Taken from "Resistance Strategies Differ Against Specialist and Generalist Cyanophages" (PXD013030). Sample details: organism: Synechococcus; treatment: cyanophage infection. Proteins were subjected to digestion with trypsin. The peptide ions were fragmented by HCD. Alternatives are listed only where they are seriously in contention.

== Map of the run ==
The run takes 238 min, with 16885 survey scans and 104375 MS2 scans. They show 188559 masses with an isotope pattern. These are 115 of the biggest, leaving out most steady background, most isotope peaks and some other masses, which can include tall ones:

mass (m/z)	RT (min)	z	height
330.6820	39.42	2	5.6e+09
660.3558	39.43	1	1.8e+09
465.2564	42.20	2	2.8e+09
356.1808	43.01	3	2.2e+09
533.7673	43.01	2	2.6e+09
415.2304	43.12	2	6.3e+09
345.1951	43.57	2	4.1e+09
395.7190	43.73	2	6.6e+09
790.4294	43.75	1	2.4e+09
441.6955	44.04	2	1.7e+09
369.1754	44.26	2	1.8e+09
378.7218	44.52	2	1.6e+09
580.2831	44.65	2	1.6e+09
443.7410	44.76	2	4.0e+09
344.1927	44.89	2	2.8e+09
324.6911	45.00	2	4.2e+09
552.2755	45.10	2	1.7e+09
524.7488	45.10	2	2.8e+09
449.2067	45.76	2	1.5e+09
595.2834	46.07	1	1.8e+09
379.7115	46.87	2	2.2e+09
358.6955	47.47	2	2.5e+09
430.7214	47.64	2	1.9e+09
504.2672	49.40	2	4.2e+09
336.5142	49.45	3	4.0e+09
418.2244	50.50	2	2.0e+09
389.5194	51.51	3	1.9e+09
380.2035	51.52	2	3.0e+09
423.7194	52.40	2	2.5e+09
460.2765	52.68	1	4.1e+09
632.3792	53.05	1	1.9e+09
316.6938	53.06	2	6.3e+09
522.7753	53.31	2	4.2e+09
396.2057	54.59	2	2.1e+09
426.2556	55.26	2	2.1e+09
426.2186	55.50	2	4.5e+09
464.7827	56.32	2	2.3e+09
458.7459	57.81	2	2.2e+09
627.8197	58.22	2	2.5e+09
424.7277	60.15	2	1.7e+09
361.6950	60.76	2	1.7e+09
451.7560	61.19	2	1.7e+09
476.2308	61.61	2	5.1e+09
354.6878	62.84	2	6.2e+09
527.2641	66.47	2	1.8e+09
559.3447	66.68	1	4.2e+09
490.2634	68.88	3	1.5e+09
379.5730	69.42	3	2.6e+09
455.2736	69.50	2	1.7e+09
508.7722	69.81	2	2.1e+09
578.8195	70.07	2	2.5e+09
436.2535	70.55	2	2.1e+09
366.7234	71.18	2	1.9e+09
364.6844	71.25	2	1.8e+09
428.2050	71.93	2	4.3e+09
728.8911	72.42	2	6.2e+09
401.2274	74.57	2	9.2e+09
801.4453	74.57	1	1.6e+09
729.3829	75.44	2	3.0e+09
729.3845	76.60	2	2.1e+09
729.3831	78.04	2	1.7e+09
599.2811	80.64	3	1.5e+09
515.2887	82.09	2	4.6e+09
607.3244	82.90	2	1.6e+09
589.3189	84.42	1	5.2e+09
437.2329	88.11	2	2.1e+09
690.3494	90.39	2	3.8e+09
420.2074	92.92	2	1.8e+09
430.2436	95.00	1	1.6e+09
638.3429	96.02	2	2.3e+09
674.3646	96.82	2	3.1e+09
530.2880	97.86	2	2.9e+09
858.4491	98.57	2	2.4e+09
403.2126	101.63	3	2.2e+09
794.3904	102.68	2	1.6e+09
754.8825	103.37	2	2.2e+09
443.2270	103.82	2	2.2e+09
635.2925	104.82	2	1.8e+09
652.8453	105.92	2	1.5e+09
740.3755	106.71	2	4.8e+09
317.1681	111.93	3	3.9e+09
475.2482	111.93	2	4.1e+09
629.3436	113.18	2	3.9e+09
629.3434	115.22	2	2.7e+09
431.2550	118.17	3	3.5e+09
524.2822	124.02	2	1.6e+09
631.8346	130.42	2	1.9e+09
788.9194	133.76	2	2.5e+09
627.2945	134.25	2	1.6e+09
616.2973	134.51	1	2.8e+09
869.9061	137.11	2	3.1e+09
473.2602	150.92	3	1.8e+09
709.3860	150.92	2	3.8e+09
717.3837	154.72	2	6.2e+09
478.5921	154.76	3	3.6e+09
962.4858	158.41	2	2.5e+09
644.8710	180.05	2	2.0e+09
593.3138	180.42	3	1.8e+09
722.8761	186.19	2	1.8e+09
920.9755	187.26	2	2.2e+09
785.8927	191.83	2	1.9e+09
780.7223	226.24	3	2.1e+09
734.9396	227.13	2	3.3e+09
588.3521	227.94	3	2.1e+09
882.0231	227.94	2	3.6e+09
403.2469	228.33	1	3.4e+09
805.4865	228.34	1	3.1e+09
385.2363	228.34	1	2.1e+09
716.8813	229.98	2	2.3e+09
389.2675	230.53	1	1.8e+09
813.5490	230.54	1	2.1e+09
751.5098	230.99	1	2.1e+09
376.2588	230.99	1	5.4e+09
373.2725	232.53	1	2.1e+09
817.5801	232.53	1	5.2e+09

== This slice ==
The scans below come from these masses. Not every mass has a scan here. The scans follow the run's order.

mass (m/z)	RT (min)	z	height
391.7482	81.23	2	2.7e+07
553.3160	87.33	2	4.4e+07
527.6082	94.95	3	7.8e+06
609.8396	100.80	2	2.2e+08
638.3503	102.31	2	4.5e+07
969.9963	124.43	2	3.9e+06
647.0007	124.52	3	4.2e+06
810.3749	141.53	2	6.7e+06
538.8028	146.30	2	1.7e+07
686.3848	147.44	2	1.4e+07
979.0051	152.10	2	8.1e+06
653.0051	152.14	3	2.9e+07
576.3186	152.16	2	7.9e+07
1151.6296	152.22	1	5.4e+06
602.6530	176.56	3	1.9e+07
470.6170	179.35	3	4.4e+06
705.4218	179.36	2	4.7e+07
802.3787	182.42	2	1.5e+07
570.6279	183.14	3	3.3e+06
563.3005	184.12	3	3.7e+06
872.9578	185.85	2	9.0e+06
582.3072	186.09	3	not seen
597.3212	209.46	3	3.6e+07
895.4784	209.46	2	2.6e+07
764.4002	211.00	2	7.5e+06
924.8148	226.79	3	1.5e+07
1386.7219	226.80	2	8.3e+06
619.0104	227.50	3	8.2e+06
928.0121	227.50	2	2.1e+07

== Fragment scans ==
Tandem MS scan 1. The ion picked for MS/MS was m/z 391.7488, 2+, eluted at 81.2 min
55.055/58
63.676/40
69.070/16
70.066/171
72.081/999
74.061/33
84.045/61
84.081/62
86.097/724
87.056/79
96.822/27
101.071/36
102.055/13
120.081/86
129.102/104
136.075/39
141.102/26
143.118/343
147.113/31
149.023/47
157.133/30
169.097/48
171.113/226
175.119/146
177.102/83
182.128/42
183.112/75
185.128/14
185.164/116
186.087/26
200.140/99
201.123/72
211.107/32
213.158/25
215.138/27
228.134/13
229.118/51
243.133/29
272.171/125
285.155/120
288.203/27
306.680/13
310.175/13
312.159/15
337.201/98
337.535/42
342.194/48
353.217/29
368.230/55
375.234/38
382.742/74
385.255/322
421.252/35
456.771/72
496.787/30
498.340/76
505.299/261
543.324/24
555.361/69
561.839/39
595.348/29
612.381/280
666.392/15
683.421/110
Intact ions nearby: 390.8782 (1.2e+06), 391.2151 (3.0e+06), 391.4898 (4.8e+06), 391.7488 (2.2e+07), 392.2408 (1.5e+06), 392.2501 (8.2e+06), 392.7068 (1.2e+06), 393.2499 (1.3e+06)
Proposed peptides:
1) VANLPIR (confidence 0.99)
What each peak is: 72.081 immonium V | 86.097 immonium L/I | 143.118 a2 | 385.255 y3 | 612.381 y5 | 171.113 b2 | 70.066 immonium P | 175.119 y1 | 285.155 b3 | 683.421 y6 | 200.140 internal NL-CO | 87.056 immonium N | 498.340 y4 | 382.742 precursor-H2O++ | 368.230 y3-NH3 | 288.203 y2 | 186.087 internal AN | 666.392 y6-NH3 | 228.134 internal NL

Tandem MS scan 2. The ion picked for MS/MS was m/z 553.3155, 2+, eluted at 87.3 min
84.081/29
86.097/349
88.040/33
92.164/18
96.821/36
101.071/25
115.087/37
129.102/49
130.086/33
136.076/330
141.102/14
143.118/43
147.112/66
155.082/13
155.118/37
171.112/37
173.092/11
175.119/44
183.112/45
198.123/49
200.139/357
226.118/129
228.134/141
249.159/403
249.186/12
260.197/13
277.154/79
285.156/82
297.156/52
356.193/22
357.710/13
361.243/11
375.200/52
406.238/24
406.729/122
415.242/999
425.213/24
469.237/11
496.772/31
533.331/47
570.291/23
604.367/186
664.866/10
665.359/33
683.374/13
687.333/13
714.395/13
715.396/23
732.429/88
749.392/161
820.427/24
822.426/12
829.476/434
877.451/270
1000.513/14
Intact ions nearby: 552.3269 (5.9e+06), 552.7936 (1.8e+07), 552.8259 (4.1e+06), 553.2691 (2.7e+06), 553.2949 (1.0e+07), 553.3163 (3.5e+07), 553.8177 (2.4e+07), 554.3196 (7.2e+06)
Proposed peptides:
1) LYPQATATLK (confidence 0.99)
What each peak is: 415.242 y8++ | 829.476 y8 | 249.159 a2 | 86.097 immonium L/I | 136.076 immonium Y | 604.367 y6 | 226.118 internal PQ | 406.729 y8-NH3++ | 732.429 y7 | 277.154 b2 | 147.112 y1 | 297.156 internal PQA | 129.102 y1-H2O | 198.123 internal PQ-CO | 533.331 y5 | 130.086 y1-NH3 | 496.772 y9++ | 84.081 immonium K-NH3 | 101.071 immonium Q | 406.238 y8-H2O++ | 715.396 y7-NH3 | 570.291 internal PQATAT | 356.193 b3-H2O | 155.082 internal AT-H2O | 260.197 y2 | 357.710 y7-H2O++ | 173.092 internal AT | 361.243 y3 | 469.237 internal PQATA

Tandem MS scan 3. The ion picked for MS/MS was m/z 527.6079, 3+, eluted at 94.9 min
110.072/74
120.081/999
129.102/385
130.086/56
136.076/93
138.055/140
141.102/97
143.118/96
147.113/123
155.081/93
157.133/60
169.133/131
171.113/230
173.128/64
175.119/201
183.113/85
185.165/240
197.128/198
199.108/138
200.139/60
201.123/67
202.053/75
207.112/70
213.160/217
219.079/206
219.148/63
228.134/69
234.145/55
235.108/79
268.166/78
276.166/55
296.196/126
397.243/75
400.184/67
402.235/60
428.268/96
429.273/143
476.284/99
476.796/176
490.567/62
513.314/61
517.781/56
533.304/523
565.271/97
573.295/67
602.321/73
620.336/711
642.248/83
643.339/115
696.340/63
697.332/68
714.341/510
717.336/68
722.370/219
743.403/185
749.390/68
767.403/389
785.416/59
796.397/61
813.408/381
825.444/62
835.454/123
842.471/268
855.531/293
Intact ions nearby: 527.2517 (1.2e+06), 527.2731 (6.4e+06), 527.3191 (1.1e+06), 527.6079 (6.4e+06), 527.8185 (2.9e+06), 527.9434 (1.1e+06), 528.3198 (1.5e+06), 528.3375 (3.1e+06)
Proposed peptides: no peptide assigned

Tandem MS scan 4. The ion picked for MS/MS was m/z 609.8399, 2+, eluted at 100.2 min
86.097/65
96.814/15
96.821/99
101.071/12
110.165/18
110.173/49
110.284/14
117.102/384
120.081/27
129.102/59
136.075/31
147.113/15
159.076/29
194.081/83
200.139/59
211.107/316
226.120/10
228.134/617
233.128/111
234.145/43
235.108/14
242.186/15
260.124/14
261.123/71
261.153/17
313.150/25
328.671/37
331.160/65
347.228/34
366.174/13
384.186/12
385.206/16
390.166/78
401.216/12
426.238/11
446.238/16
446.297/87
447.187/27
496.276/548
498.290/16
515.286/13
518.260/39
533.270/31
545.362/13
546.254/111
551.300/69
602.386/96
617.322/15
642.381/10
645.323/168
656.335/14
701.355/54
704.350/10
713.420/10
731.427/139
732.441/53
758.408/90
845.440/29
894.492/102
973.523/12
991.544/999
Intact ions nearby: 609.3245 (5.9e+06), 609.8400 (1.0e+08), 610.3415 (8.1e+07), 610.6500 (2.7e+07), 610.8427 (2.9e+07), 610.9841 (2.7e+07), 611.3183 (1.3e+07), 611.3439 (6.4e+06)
Proposed peptides:
1) VQPYEGVVISK (confidence 0.99)
What each peak is: 991.544 y9 | 228.134 b2 | 496.276 y9++ | 211.107 b2-NH3 | 645.323 internal PYEGVV | 731.427 y7 | 233.128 internal PY-CO | 546.254 internal PYEGV | 894.492 y8 | 602.386 y6 | 446.297 y4 | 390.166 internal PYE | 261.123 internal PY | 551.300 y10-H2O++ | 86.097 immonium L/I | 129.102 y1-H2O | 200.139 a2 | 234.145 y2 | 347.228 y3 | 136.075 immonium Y | 447.187 internal PYEG | 385.206 internal EGVV | 147.113 y1 | 545.362 y5 | 101.071 immonium Q | 713.420 y7-H2O | 226.120 internal QP

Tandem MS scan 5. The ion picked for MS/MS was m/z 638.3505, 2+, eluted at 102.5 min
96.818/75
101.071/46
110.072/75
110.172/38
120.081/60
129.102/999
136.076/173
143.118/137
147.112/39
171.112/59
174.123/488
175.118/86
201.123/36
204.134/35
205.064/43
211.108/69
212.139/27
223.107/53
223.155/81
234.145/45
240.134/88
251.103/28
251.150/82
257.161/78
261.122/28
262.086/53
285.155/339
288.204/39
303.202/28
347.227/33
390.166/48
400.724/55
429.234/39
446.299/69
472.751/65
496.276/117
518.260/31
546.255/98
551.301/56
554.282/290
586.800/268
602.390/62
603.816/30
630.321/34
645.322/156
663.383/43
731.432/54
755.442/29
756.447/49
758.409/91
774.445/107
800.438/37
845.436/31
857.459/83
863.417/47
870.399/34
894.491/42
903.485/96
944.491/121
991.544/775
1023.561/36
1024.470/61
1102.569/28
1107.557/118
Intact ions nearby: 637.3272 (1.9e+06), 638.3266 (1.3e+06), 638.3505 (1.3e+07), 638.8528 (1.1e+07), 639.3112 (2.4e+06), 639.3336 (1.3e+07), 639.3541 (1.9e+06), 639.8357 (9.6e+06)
Against scan 4, this peptide measures about 57.02 Da heavier. The peaks in common include that scan's y2, y3, y4, y6, y7, y8, y9 and y9++. Moved by the same mass: that scan's b2 to 285.155.
Proposed peptides:
1) (+57.02)-VQPYEGVVISK (confidence 0.75)
What each peak is: 129.102 a1 | 991.544 y9 | 285.155 b2 | 136.076 immonium Y | 645.322 internal PYEGVV | 496.276 y9++ | 546.255 internal PYEGV | 257.161 a2 | 446.299 y4 | 602.390 y6 | 551.301 y10-H2O++ | 731.432 y7 | 390.166 internal PYE | 101.071 immonium Q | 234.145 y2 | 894.491 y8 | 147.112 y1 | 201.123 internal IS | 347.227 y3 | 261.122 internal PY | 1102.569 y10-NH3

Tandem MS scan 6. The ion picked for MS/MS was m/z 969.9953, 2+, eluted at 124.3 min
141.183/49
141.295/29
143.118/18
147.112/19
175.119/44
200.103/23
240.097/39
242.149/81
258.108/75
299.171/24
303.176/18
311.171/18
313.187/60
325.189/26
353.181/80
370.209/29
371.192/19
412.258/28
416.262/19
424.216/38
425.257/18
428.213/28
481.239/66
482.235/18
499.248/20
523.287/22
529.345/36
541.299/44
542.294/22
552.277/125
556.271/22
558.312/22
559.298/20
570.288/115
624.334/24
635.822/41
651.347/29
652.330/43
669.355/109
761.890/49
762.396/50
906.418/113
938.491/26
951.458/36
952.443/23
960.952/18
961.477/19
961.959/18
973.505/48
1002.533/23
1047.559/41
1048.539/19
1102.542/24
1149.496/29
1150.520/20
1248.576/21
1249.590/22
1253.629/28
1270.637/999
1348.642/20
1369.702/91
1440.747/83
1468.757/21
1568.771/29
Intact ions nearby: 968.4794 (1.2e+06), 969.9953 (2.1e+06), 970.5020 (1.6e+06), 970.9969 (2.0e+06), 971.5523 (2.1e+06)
Proposed peptides:
1) EQLQAVPAESNQDLLQR (confidence 0.99)
What each peak is: 1270.637 y11 | 552.277 b5-H2O | 570.288 b5 | 669.355 b6 | 1369.702 y12 | 1440.747 y13 | 242.149 internal QL | 353.181 b3-H2O | 258.108 b2 | 481.239 b4-H2O | 313.187 internal LQA | 973.505 y8 | 175.119 y1 | 652.330 b6-NH3 | 635.822 y11++ | 240.097 b2-H2O | 529.345 y4 | 651.347 b6-H2O | 370.209 internal QLQ | 412.258 internal LQAV | 1102.542 y9 | 299.171 internal QAV | 200.103 internal QA | 542.294 a5 | 499.248 b4 | 416.262 y3 | 961.477 precursor-NH3++ | 371.192 b3 | 303.176 y2

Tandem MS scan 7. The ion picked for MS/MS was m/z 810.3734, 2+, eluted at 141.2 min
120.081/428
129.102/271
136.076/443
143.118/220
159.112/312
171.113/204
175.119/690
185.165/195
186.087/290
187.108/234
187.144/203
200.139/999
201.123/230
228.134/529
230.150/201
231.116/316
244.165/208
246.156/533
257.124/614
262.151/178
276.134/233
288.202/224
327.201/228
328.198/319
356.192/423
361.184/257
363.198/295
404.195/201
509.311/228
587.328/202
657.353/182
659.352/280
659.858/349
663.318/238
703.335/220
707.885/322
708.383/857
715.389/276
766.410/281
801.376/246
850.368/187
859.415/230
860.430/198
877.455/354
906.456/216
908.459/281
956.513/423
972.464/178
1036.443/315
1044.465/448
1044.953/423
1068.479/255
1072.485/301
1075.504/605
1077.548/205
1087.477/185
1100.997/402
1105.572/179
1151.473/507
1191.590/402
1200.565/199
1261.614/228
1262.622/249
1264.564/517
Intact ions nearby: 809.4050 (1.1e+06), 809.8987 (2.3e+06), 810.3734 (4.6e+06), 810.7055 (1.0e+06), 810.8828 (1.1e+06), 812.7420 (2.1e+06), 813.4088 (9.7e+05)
Proposed peptides:
1) GGAAVLDWM(+15.99)VQDGER (confidence 0.90)
What each peak is: 175.119 y1 | 257.124 b4 | 1264.564 y10 | 1151.473 y9 | 356.192 b5 | 328.198 a5 | 1036.443 y8 | 186.087 b3 | 361.184 y3 | 801.376 precursor-H2O++ | 703.335 y6 | 1200.565 y10-CH4SO | 850.368 y7 | 1087.477 y9-CH4SO

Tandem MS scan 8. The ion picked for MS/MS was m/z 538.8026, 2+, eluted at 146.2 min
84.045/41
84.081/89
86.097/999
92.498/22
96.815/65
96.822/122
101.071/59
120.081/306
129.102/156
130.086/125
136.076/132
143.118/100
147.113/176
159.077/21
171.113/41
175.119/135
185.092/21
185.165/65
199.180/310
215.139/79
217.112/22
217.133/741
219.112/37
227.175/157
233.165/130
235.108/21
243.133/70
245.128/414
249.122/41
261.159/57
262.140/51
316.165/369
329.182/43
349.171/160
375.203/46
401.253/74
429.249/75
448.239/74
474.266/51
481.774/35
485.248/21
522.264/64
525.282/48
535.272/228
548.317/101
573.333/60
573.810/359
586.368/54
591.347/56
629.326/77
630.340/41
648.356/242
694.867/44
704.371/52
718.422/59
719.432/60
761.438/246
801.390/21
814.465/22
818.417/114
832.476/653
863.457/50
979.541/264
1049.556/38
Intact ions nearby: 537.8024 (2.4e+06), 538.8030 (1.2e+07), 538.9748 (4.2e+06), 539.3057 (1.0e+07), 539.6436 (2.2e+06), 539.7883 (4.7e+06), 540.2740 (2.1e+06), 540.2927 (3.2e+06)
Proposed peptides:
1) PFALLSVSDK (confidence 0.99)
What each peak is: 86.097 immonium L/I | 217.133 a2 | 832.476 y8 | 245.128 b2 | 316.165 b3 | 199.180 internal LL-CO | 120.081 immonium F | 979.541 y9 | 761.438 y7 | 648.356 y6 | 535.272 y5 | 147.113 y1 | 349.171 y3 | 227.175 internal LL | 129.102 y1-H2O | 130.086 y1-NH3 | 84.081 immonium K-NH3 | 429.249 b4 | 401.253 a4 | 448.239 y4 | 262.140 y2 | 630.340 y6-H2O | 219.112 internal FA | 814.465 y8-H2O

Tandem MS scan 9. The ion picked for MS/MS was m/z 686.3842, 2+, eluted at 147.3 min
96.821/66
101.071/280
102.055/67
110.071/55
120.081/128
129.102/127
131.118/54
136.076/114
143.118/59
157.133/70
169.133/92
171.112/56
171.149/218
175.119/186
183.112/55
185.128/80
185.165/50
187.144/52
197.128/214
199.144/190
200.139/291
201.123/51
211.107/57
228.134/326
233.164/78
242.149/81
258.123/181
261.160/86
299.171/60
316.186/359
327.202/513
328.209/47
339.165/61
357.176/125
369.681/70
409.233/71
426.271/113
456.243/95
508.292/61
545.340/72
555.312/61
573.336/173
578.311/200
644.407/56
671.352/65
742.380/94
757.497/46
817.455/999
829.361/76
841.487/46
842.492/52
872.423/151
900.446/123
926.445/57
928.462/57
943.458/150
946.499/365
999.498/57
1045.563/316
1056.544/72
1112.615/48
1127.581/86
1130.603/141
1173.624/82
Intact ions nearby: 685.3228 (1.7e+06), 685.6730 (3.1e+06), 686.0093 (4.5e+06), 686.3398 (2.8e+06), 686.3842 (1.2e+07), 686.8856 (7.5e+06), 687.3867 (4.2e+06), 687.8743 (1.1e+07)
Proposed peptides:
1) VVQVEPFPTLSR (confidence 0.99)
What each peak is: 817.455 y7 | 327.202 b3 | 946.499 y8 | 228.134 internal VQ | 1045.563 y9 | 200.139 internal VQ-CO | 101.071 immonium Q | 171.149 a2 | 578.311 y10-H2O++ | 199.144 b2 | 175.119 y1 | 573.336 y5 | 120.081 immonium F | 357.176 internal QVE | 426.271 b4 | 456.243 internal VQVE | 1173.624 y10 | 409.233 y7++ | 102.055 immonium E | 555.312 b5 | 339.165 internal QVE-H2O | 183.112 internal LS-H2O | 201.123 internal LS

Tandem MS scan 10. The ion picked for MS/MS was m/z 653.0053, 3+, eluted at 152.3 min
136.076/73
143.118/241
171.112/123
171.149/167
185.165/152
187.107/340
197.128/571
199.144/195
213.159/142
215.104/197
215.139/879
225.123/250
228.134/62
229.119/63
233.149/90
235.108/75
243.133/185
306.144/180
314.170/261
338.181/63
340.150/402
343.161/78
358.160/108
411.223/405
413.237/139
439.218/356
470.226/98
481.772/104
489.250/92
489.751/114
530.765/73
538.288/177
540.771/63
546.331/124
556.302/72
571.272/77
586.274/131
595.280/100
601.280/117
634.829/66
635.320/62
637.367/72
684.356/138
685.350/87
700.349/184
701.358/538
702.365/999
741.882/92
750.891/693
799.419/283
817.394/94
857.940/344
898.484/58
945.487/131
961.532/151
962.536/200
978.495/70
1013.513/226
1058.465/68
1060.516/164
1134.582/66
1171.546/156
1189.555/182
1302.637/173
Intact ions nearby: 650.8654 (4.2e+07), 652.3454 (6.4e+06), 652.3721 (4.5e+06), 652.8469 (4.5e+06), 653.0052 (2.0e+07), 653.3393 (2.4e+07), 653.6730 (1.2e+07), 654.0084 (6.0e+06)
Proposed peptides:
1) EIDVVVLEDKDPKEDTL (confidence 0.99)
What each peak is: 702.365 y6 | 215.139 a2 | 750.891 y13++ | 701.358 y12++ | 340.150 b3-H2O | 439.218 b4-H2O | 857.940 y15++ | 187.107 internal DV-CO | 314.170 internal DVV | 225.123 b2-H2O | 215.104 internal DV | 199.144 internal VV | 243.133 b2 | 1189.555 y10 | 538.288 b5-H2O | 1302.637 y11 | 171.149 internal VV-CO | 1060.516 y9 | 1171.546 y10-H2O | 185.165 internal VL-CO | 213.159 internal VL | 413.237 internal DVVV | 684.356 y6-H2O | 586.274 y10-H2O++ | 945.487 y8 | 358.160 b3 | 595.280 y10++ | 470.226 internal DPKE | 817.394 y7 | 741.882 y13-H2O++ | 233.149 y2 | 571.272 internal PKEDT | 530.765 y9++ | 556.302 b5 | 229.119 internal ID

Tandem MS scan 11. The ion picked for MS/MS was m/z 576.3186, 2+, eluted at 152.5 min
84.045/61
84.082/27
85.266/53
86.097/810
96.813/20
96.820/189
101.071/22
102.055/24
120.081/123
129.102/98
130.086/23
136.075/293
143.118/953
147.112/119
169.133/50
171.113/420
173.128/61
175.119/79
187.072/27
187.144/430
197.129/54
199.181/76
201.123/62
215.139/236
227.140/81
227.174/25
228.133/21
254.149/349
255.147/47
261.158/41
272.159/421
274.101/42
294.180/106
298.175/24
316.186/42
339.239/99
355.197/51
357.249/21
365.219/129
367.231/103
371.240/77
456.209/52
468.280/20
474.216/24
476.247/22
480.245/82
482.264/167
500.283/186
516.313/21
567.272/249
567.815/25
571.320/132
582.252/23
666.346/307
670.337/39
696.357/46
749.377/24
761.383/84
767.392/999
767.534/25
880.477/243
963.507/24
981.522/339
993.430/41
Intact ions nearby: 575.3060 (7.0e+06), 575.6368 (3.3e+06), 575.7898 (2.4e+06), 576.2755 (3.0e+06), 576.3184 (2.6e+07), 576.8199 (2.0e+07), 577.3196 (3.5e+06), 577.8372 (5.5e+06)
Proposed peptides:
1) GITLTVSDAFK (confidence 0.99)
What each peak is: 767.392 y7 | 143.118 a2 | 86.097 immonium L/I | 187.144 internal IT-CO | 272.159 b3 | 171.113 b2 | 254.149 b3-H2O | 981.522 y9 | 666.346 y6 | 567.272 y5 | 880.477 y8 | 215.139 internal IT | 482.264 y9-H2O++ | 365.219 y3 | 120.081 immonium F | 147.112 y1 | 294.180 y2 | 367.231 b4-H2O | 129.102 y1-H2O | 480.245 y4 | 201.123 internal TV | 173.128 internal TV-CO | 197.129 internal IT-H2O | 274.101 internal SDA | 316.186 internal TLT | 84.082 immonium K-NH3 | 187.072 internal DA | 298.175 internal TLT-H2O | 963.507 y9-H2O | 749.377 y7-H2O | 130.086 y1-NH3 | 468.280 b5-H2O

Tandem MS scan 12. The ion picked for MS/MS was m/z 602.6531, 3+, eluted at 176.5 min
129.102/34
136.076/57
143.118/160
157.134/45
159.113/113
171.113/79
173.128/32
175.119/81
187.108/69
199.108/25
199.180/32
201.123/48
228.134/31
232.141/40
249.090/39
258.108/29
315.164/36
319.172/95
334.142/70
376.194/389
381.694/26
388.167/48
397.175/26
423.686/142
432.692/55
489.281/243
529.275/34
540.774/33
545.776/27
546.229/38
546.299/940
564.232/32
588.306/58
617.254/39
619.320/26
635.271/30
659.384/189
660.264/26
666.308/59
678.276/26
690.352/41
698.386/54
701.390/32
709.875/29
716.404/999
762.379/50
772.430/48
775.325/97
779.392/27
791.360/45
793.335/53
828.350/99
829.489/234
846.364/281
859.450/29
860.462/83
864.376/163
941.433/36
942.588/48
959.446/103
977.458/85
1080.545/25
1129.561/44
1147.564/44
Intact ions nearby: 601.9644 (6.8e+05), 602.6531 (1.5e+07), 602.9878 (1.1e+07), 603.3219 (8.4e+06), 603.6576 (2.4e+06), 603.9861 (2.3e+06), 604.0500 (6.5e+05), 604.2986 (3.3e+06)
Proposed peptides:
1) SVM(+15.99)TEAGTALLGIGIGSGR (confidence 0.99)
What each peak is: 716.404 y8 | 546.299 y6 | 376.194 y4 | 846.364 b9-H2O | 489.281 y5 | 829.489 y9 | 659.384 y7 | 864.376 b9 | 143.118 internal LG-CO | 159.113 a2 | 959.446 b10-H2O | 775.325 b8-H2O | 319.172 y3 | 977.458 b10 | 175.119 y1 | 171.113 internal LG | 334.142 b3 | 187.108 b2 | 793.335 b8 | 1129.561 b12-H2O | 1147.564 b12 | 232.141 y2 | 249.090 internal M(+15.99)T | 617.254 b6-H2O | 315.164 internal GIGS | 529.275 y6-NH3 | 564.232 b5 | 228.134 internal GIG | 635.271 b6 | 258.108 internal EAG

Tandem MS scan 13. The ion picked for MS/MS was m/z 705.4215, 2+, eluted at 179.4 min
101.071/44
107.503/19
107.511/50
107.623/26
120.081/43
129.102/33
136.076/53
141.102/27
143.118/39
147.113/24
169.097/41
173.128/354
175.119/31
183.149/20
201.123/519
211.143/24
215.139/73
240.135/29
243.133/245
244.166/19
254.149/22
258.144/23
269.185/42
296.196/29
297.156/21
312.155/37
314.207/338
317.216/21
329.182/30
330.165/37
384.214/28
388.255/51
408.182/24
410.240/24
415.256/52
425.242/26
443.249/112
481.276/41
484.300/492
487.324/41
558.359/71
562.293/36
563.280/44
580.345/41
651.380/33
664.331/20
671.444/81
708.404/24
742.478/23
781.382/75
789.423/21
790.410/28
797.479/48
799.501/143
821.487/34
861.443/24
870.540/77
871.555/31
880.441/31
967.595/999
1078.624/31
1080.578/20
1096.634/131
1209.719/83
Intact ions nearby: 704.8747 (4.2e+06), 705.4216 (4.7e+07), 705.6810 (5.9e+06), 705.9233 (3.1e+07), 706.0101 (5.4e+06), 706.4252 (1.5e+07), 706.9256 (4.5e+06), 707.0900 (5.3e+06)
Proposed peptides:
1) SILEPAGALAVAGLK (confidence 0.99)
What each peak is: 967.595 y11 | 201.123 b2 | 484.300 y11++ | 173.128 a2 | 314.207 b3 | 243.133 internal LE | 799.501 y9 | 1096.634 y12 | 443.249 b4 | 1209.719 y13 | 671.444 y7 | 870.540 y10 | 215.139 internal LE-CO | 558.359 y6 | 415.256 a4 | 388.255 y4 | 169.097 internal PA | 481.276 internal PAGALA | 487.324 y5 | 129.102 y1-H2O | 1078.624 y12-H2O | 296.196 b3-H2O | 141.102 internal PA-CO | 425.242 b4-H2O | 410.240 internal PAGAL | 147.113 y1 | 742.478 y8 | 317.216 y3 | 297.156 internal PAGA

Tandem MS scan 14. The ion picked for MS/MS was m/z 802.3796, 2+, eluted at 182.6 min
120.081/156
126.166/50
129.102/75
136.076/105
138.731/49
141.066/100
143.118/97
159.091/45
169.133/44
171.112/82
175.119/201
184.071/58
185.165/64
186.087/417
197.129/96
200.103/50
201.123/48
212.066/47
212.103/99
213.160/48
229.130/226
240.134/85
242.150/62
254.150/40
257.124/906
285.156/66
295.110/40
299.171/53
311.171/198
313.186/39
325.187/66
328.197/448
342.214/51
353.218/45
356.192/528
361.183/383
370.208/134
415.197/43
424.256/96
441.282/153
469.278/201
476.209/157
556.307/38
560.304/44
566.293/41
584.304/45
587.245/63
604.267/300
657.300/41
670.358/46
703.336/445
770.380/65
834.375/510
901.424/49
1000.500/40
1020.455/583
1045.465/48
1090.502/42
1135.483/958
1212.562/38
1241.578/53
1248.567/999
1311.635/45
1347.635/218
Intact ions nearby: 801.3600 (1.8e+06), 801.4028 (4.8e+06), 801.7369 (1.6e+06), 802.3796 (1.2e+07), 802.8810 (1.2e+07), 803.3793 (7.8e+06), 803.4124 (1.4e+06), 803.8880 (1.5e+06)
Compared with scan 7, the neutral mass is about 15.99 Da lighter. Shared peaks include scan 7's b3, b4, b5, y1, y3 and y6. Shifted by that mass: scan 7's y7 to 834.375, y8 to 1020.455, y9 to 1135.483, y10 to 1248.567.
Proposed peptides:
1) GGAAVLDWMVQDGER (confidence 0.99)
What each peak is: 1248.567 y10 | 1135.483 y9 | 257.124 b4 | 1020.455 y8 | 356.192 b5 | 834.375 y7 | 328.197 a5 | 703.336 y6 | 186.087 b3 | 361.183 y3 | 604.267 y5 | 229.130 a4 | 1347.635 y11 | 175.119 y1 | 469.278 b6 | 476.209 y4 | 441.282 a6 | 143.118 internal AV-CO | 171.112 internal AV | 770.380 b8 | 185.165 internal VL-CO | 587.245 y5-NH3 | 242.150 internal AAV | 299.171 internal GAAV | 200.103 internal GAA | 901.424 b9 | 213.160 internal VL | 584.304 b7 | 159.091 immonium W | 415.197 internal LDW | 566.293 b7-H2O | 1000.500 b10 | 556.307 a7

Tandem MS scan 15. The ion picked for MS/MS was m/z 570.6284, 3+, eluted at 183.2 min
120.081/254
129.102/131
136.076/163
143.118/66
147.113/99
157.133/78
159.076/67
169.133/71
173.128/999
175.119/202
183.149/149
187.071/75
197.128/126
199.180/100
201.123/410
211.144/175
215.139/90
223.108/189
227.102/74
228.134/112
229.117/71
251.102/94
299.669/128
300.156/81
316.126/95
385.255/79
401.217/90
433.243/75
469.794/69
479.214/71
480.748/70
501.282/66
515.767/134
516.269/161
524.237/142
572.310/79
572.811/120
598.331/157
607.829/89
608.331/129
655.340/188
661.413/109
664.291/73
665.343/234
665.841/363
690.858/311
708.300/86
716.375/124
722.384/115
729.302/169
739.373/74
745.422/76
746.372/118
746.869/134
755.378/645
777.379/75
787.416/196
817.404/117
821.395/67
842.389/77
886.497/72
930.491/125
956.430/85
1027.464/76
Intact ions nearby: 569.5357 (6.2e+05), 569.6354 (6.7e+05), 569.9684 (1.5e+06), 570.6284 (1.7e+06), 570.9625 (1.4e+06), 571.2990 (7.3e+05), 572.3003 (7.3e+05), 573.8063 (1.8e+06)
Proposed peptides:
1) SLEASVNELAQITGQK with a sodium ion in place of a proton (+21.982 Da) (unlocalised) (confidence 0.40)
What each peak is: 173.128 a2 | 755.378 y14++ | 201.123 b2 | 690.858 y13++ | 655.340 y12++ | 746.869 y14-NH3++ | 129.102 y1-H2O | 746.372 y14-H2O++ | 147.113 y1 | 745.422 y7 | 433.243 y4

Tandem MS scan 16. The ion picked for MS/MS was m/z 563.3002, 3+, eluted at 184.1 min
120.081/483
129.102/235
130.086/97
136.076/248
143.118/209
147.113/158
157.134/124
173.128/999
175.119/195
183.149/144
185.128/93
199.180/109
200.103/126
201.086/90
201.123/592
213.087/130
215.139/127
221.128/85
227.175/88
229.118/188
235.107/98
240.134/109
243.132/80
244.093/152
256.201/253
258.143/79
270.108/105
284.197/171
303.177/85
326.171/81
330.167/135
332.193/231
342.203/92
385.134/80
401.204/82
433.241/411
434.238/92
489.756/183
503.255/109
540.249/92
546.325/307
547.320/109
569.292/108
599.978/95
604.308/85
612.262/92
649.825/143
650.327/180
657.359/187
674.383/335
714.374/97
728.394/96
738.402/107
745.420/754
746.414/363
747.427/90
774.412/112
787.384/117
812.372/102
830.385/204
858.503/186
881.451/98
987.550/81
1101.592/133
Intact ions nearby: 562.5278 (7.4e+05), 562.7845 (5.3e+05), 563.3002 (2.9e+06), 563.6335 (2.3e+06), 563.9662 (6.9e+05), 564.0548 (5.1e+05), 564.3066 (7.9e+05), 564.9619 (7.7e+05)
Proposed peptides:
1) SLEASVNELAQITGQK (confidence 0.99)
What each peak is: 173.128 a2 | 745.420 y7 | 201.123 b2 | 433.241 y4 | 674.383 y6 | 546.325 y5 | 129.102 y1-H2O | 332.193 y3 | 830.385 b8 | 657.359 y6-NH3 | 858.503 y8 | 147.113 y1 | 244.093 internal NE | 330.167 b3 | 1101.592 y10 | 215.139 internal IT | 200.103 internal AQ | 157.134 internal LA-CO | 569.292 b6-H2O | 812.372 b8-H2O | 130.086 y1-NH3 | 728.394 y7-NH3 | 185.128 internal LA | 201.086 internal EA | 401.204 b4 | 987.550 y9 | 258.143 y2-NH3

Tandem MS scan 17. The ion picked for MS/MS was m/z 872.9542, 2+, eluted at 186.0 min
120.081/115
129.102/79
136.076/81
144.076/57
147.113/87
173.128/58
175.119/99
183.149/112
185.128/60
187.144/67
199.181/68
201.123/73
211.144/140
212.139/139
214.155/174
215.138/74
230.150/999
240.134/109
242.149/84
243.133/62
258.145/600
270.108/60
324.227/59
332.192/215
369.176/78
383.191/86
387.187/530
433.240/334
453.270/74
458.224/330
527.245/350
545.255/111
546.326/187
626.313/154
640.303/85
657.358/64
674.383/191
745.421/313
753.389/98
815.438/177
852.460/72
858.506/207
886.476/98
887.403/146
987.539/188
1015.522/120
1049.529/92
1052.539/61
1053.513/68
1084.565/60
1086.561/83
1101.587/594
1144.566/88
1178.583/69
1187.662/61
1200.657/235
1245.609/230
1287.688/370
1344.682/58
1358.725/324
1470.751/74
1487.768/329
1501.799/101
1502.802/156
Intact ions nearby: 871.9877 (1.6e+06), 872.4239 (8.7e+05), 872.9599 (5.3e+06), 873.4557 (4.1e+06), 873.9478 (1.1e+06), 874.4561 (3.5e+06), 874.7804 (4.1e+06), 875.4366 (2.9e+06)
Relative to scan 16, this peptide measures about 57.02 Da heavier. Recurring here: that scan's y3, y4, y5, y6, y7, y8, y9 and y10. Moved by the same mass: scan 16's b2 to 258.145, b3 to 387.187, b4 to 458.224, b8 to 887.403.
Proposed peptides:
1) (+57.02)-SLEASVNELAQITGQK (confidence 0.60)
What each peak is: 230.150 a2 | 258.145 b2 | 1101.587 y10 | 387.187 b3 | 1287.688 y12 | 527.245 b5-H2O | 433.240 y4 | 458.224 b4 | 1487.768 y14 | 1358.725 y13 | 745.421 y7 | 1200.657 y11 | 332.192 y3 | 858.506 y8 | 674.383 y6 | 987.539 y9 | 546.326 y5 | 214.155 internal QI-CO | 626.313 b6-H2O | 887.403 b8 | 545.255 b5 | 240.134 b2-H2O | 147.113 y1 | 242.149 internal QI | 129.102 y1-H2O | 369.176 b3-H2O | 1470.751 b14 | 215.138 internal IT | 1053.513 b10-H2O | 187.144 internal IT-CO | 657.358 y6-NH3 | 243.133 internal LE | 185.128 internal LA | 1084.565 y10-NH3

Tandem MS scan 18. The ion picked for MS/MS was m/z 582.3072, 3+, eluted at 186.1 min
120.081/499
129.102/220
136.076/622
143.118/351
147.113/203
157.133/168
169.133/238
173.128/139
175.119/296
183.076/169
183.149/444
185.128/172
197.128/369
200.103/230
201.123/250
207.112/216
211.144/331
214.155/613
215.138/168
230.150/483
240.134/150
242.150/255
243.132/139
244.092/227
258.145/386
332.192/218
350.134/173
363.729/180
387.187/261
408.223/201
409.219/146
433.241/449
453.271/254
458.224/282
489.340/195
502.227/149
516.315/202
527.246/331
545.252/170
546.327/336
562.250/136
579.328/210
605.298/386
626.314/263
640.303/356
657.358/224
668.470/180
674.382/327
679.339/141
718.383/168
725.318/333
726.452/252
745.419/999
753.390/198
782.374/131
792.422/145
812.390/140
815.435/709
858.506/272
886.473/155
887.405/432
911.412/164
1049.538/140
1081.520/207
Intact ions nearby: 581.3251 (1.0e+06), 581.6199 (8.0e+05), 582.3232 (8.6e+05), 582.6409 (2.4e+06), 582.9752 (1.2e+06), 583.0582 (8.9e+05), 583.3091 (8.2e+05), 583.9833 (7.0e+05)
Relative to scan 16, this peptide measures about 57.02 Da heavier. Shared peaks include scan 16's y1, y3, y4, y5, y6, y7 and y8. Moved by the same mass: scan 16's b2 to 258.145, b3 to 387.187, b4 to 458.224, b8 to 887.405.
Proposed peptides:
1) (+57.02)-SLEASVNELAQITGQK (confidence 0.65)
2) SLE(+57.02)ASVNELAQITGQK (confidence 0.05)
These differ only in where the modification sits.
What each peak is, assuming the first: 745.419 y7 | 230.150 a2 | 433.241 y4 | 887.405 b8 | 258.145 b2 | 546.327 y5 | 527.246 b5-H2O | 674.382 y6 | 458.224 b4 | 858.506 y8 | 626.314 b6-H2O | 387.187 b3 | 657.358 y6-NH3 | 129.102 y1-H2O | 332.192 y3 | 147.113 y1 | 545.252 b5 | 240.134 b2-H2O | 792.422 y15-NH3++

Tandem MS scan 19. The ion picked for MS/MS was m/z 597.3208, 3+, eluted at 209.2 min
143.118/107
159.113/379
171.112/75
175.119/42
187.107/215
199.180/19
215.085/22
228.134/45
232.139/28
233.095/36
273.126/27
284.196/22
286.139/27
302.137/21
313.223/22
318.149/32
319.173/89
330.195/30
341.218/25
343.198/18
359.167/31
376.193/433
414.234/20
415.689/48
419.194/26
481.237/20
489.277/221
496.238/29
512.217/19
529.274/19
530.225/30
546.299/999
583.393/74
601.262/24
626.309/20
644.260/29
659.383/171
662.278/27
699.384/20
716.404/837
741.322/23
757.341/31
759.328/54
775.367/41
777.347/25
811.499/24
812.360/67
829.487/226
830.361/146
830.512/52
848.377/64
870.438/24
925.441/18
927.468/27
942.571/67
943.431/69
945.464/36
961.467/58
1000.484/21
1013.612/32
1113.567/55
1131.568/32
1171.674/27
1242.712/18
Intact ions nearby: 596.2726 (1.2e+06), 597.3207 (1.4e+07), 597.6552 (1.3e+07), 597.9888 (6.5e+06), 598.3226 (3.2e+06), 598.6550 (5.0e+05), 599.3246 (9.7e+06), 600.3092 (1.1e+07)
Relative to scan 12, the neutral mass is about 16.00 Da lighter. The peaks in common include that scan's y2, y3, y4, y5, y6, y7, y8 and y9. Moved by the same mass: scan 12's b3 to 318.149, b8 to 777.347, b9 to 848.377, b10 to 961.467, b12 to 1131.568.
Proposed peptides:
1) SVMTEAGTALLGIGIGSGR (confidence 0.99)
What each peak is: 546.299 y6 | 716.404 y8 | 376.193 y4 | 159.113 a2 | 829.487 y9 | 489.277 y5 | 187.107 b2 | 659.383 y7 | 830.361 b9-H2O | 143.118 internal LG-CO | 319.173 y3 | 171.112 internal LG | 942.571 y10 | 848.377 b9 | 961.467 b10 | 1113.567 b12-H2O | 759.328 b8-H2O | 228.134 internal GIG | 175.119 y1 | 233.095 internal MT | 318.149 b3 | 1131.568 b12 | 1013.612 y11 | 359.167 y4-NH3 | 330.195 y7++ | 530.225 b5-H2O | 232.139 y2 | 1171.674 y13 | 419.194 b4 | 341.218 internal LGIG | 777.347 b8 | 601.262 b6-H2O | 215.085 internal MT-H2O | 284.196 internal LLG | 302.137 internal TEA | 699.384 y8-NH3 | 529.274 y6-NH3 | 343.198 internal GTAL | 1242.712 y14

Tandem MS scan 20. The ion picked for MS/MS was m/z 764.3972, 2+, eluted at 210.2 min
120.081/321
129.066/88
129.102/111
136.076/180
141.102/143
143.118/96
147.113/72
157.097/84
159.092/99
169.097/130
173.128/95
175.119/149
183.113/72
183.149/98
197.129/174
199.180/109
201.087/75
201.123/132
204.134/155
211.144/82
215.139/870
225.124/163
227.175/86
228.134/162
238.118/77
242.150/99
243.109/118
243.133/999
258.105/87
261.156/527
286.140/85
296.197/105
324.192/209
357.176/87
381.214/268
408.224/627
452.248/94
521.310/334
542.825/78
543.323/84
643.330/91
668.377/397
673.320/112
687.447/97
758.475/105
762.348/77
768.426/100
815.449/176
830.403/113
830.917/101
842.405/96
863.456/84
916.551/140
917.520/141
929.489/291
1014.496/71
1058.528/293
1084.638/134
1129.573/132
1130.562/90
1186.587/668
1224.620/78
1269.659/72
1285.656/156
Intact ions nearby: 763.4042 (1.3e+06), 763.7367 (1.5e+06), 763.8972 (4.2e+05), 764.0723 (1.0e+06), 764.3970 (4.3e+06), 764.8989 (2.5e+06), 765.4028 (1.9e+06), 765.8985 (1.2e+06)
Proposed peptides: no confident match

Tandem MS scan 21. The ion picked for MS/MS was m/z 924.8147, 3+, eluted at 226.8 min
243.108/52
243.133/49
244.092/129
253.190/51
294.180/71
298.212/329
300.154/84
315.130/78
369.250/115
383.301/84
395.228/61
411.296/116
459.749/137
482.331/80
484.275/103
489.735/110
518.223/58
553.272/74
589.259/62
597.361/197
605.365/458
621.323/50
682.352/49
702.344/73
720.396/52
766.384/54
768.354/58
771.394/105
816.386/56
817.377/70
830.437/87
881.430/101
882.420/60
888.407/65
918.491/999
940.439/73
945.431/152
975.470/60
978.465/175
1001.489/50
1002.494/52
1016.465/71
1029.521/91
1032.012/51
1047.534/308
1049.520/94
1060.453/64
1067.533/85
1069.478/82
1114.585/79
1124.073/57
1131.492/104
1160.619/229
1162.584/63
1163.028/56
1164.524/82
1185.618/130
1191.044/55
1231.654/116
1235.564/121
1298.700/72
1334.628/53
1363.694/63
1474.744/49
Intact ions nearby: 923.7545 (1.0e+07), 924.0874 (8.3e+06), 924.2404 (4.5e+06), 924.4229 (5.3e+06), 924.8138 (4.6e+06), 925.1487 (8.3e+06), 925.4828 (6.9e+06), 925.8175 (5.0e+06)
Proposed peptides:
1) IALIADPGSFEALNEALEPTDPLTFK (confidence 0.99)
What each peak is: 918.491 y8 | 605.365 y5 | 298.212 b3 | 1047.534 y9 | 1160.619 y10 | 597.361 b6 | 459.749 y8++ | 1185.618 b12 | 244.092 internal NE | 411.296 b4 | 1231.654 y11 | 369.250 internal ALIA | 1029.521 y9-H2O | 300.154 internal IAD | 383.301 a4 | 482.331 b5 | 1114.585 b11 | 315.130 internal NEA | 1298.700 b13 | 294.180 y2 | 589.259 internal PGSFEA | 395.228 y3 | 518.223 internal PGSFE | 720.396 y6 | 1002.494 y18-H2O++ | 1474.744 y13 | 243.133 internal LE

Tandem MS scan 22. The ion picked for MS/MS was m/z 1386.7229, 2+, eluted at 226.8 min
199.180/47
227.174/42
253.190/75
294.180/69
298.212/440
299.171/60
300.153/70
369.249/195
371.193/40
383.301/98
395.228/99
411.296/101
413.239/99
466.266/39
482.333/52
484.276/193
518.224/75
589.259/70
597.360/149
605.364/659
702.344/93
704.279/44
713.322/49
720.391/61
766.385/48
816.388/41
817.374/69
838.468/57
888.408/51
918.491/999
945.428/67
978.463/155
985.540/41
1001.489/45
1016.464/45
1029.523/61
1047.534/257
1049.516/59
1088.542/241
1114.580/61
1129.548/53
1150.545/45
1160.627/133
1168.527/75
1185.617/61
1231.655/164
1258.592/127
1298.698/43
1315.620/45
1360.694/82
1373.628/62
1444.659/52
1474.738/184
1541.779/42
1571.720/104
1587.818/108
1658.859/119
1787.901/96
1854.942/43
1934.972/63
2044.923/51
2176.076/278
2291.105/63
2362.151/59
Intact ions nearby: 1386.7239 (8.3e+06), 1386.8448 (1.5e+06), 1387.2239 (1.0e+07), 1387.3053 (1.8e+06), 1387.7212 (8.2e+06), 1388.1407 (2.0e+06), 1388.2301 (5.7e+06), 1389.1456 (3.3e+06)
Same neutral mass as scan 21, at another charge and at about the same time. Recurring here: scan 21's y3, y5, y6, y8, y9, y10, y11 and y13.
Proposed peptides:
1) IALIADPGSFEALNEALEPTDPLTFK (confidence 0.99)
What each peak is: 918.491 y8 | 605.364 y5 | 298.212 b3 | 2176.076 y20 | 1047.534 y9 | 1088.542 y20++ | 369.249 internal ALIA | 1474.738 y13 | 1231.655 y11 | 597.360 b6 | 1160.627 y10 | 1658.859 y15 | 1587.818 y14 | 411.296 b4 | 413.239 internal LIAD | 395.228 y3 | 383.301 a4 | 1787.901 y16 | 1360.694 y12 | 518.224 internal PGSFE | 589.259 internal PGSFEA | 300.153 internal IAD | 294.180 y2 | 1934.972 y17 | 2291.105 y21 | 1029.523 y9-H2O | 720.391 y6 | 1114.580 b11 | 1185.617 b12 | 299.171 internal ALN | 2362.151 y22 | 838.468 b9 | 482.333 b5 | 199.180 internal LI-CO | 1854.942 b18 | 1298.698 b13 | 227.174 internal LI | 1541.779 b15 | 985.540 b10

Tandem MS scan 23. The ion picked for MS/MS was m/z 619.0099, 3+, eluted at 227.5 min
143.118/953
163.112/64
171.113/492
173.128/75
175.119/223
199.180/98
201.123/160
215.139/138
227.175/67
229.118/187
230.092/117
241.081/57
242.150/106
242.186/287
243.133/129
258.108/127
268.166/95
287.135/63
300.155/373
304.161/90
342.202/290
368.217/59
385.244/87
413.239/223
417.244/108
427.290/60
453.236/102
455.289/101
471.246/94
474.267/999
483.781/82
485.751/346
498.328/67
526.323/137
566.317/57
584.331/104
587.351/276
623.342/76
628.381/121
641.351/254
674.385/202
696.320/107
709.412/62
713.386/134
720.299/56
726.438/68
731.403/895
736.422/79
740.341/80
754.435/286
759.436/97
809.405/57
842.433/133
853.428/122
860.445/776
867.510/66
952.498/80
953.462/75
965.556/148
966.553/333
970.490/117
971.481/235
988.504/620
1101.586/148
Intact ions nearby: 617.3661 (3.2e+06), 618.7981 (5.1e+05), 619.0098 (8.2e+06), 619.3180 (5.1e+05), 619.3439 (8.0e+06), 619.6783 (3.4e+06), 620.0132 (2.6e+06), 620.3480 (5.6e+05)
Proposed peptides:
1) GLELLDLIQEGSLGLER (confidence 0.99)
What each peak is: 474.267 y4 | 143.118 a2 | 731.403 y7 | 860.445 y8 | 988.504 y9 | 171.113 b2 | 300.155 b3 | 485.751 y9-H2O++ | 342.202 internal LLD | 754.435 b7 | 587.351 y5 | 641.351 b6 | 971.481 y9-NH3 | 175.119 y1 | 413.239 b4 | 674.385 y6 | 229.118 internal LD | 201.123 internal SL | 1101.586 y10 | 215.139 internal LE-CO | 526.323 b5 | 842.433 y8-H2O | 243.133 internal LE | 258.108 internal QE | 970.490 y9-H2O | 417.244 y3 | 242.150 internal IQ | 455.289 internal LLDL | 199.180 internal LL-CO | 471.246 internal ELLD | 304.161 y2 | 385.244 a4 | 736.422 b7-H2O | 623.342 b6-H2O | 173.128 internal SL-CO | 726.438 a7 | 227.175 internal LL | 498.328 a5 | 867.510 b8 | 287.135 y2-NH3

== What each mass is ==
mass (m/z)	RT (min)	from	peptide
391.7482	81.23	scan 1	VANLPIR
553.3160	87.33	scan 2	LYPQATATLK
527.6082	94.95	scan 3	not assigned
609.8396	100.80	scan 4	VQPYEGVVISK
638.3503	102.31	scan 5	(+57.02)-VQPYEGVVISK (uncertain)
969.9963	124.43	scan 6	EQLQAVPAESNQDLLQR
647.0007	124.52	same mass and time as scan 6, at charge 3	EQLQAVPAESNQDLLQR
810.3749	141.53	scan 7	GGAAVLDWM(+15.99)VQDGER
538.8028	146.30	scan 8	PFALLSVSDK
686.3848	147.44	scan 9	VVQVEPFPTLSR
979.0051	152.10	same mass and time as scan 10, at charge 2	EIDVVVLEDKDPKEDTL
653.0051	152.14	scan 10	EIDVVVLEDKDPKEDTL
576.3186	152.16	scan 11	GITLTVSDAFK
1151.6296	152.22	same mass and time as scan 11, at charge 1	GITLTVSDAFK
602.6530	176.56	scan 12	SVM(+15.99)TEAGTALLGIGIGSGR
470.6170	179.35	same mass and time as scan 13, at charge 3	SILEPAGALAVAGLK
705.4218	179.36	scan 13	SILEPAGALAVAGLK
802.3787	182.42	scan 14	GGAAVLDWMVQDGER
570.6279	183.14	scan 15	SLEASVNELAQITGQK with a sodium ion in place of a proton (+21.982 Da) (unlocalised) (only a guess)
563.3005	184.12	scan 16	SLEASVNELAQITGQK
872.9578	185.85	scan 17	(+57.02)-SLEASVNELAQITGQK (uncertain)
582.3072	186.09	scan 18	(+57.02)-SLEASVNELAQITGQK (uncertain)
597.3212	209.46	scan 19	SVMTEAGTALLGIGIGSGR
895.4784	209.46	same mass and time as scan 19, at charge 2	SVMTEAGTALLGIGIGSGR
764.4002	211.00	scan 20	not assigned
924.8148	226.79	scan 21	IALIADPGSFEALNEALEPTDPLTFK
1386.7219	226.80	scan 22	IALIADPGSFEALNEALEPTDPLTFK
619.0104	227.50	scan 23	GLELLDLIQEGSLGLER
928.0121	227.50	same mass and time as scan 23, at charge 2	GLELLDLIQEGSLGLER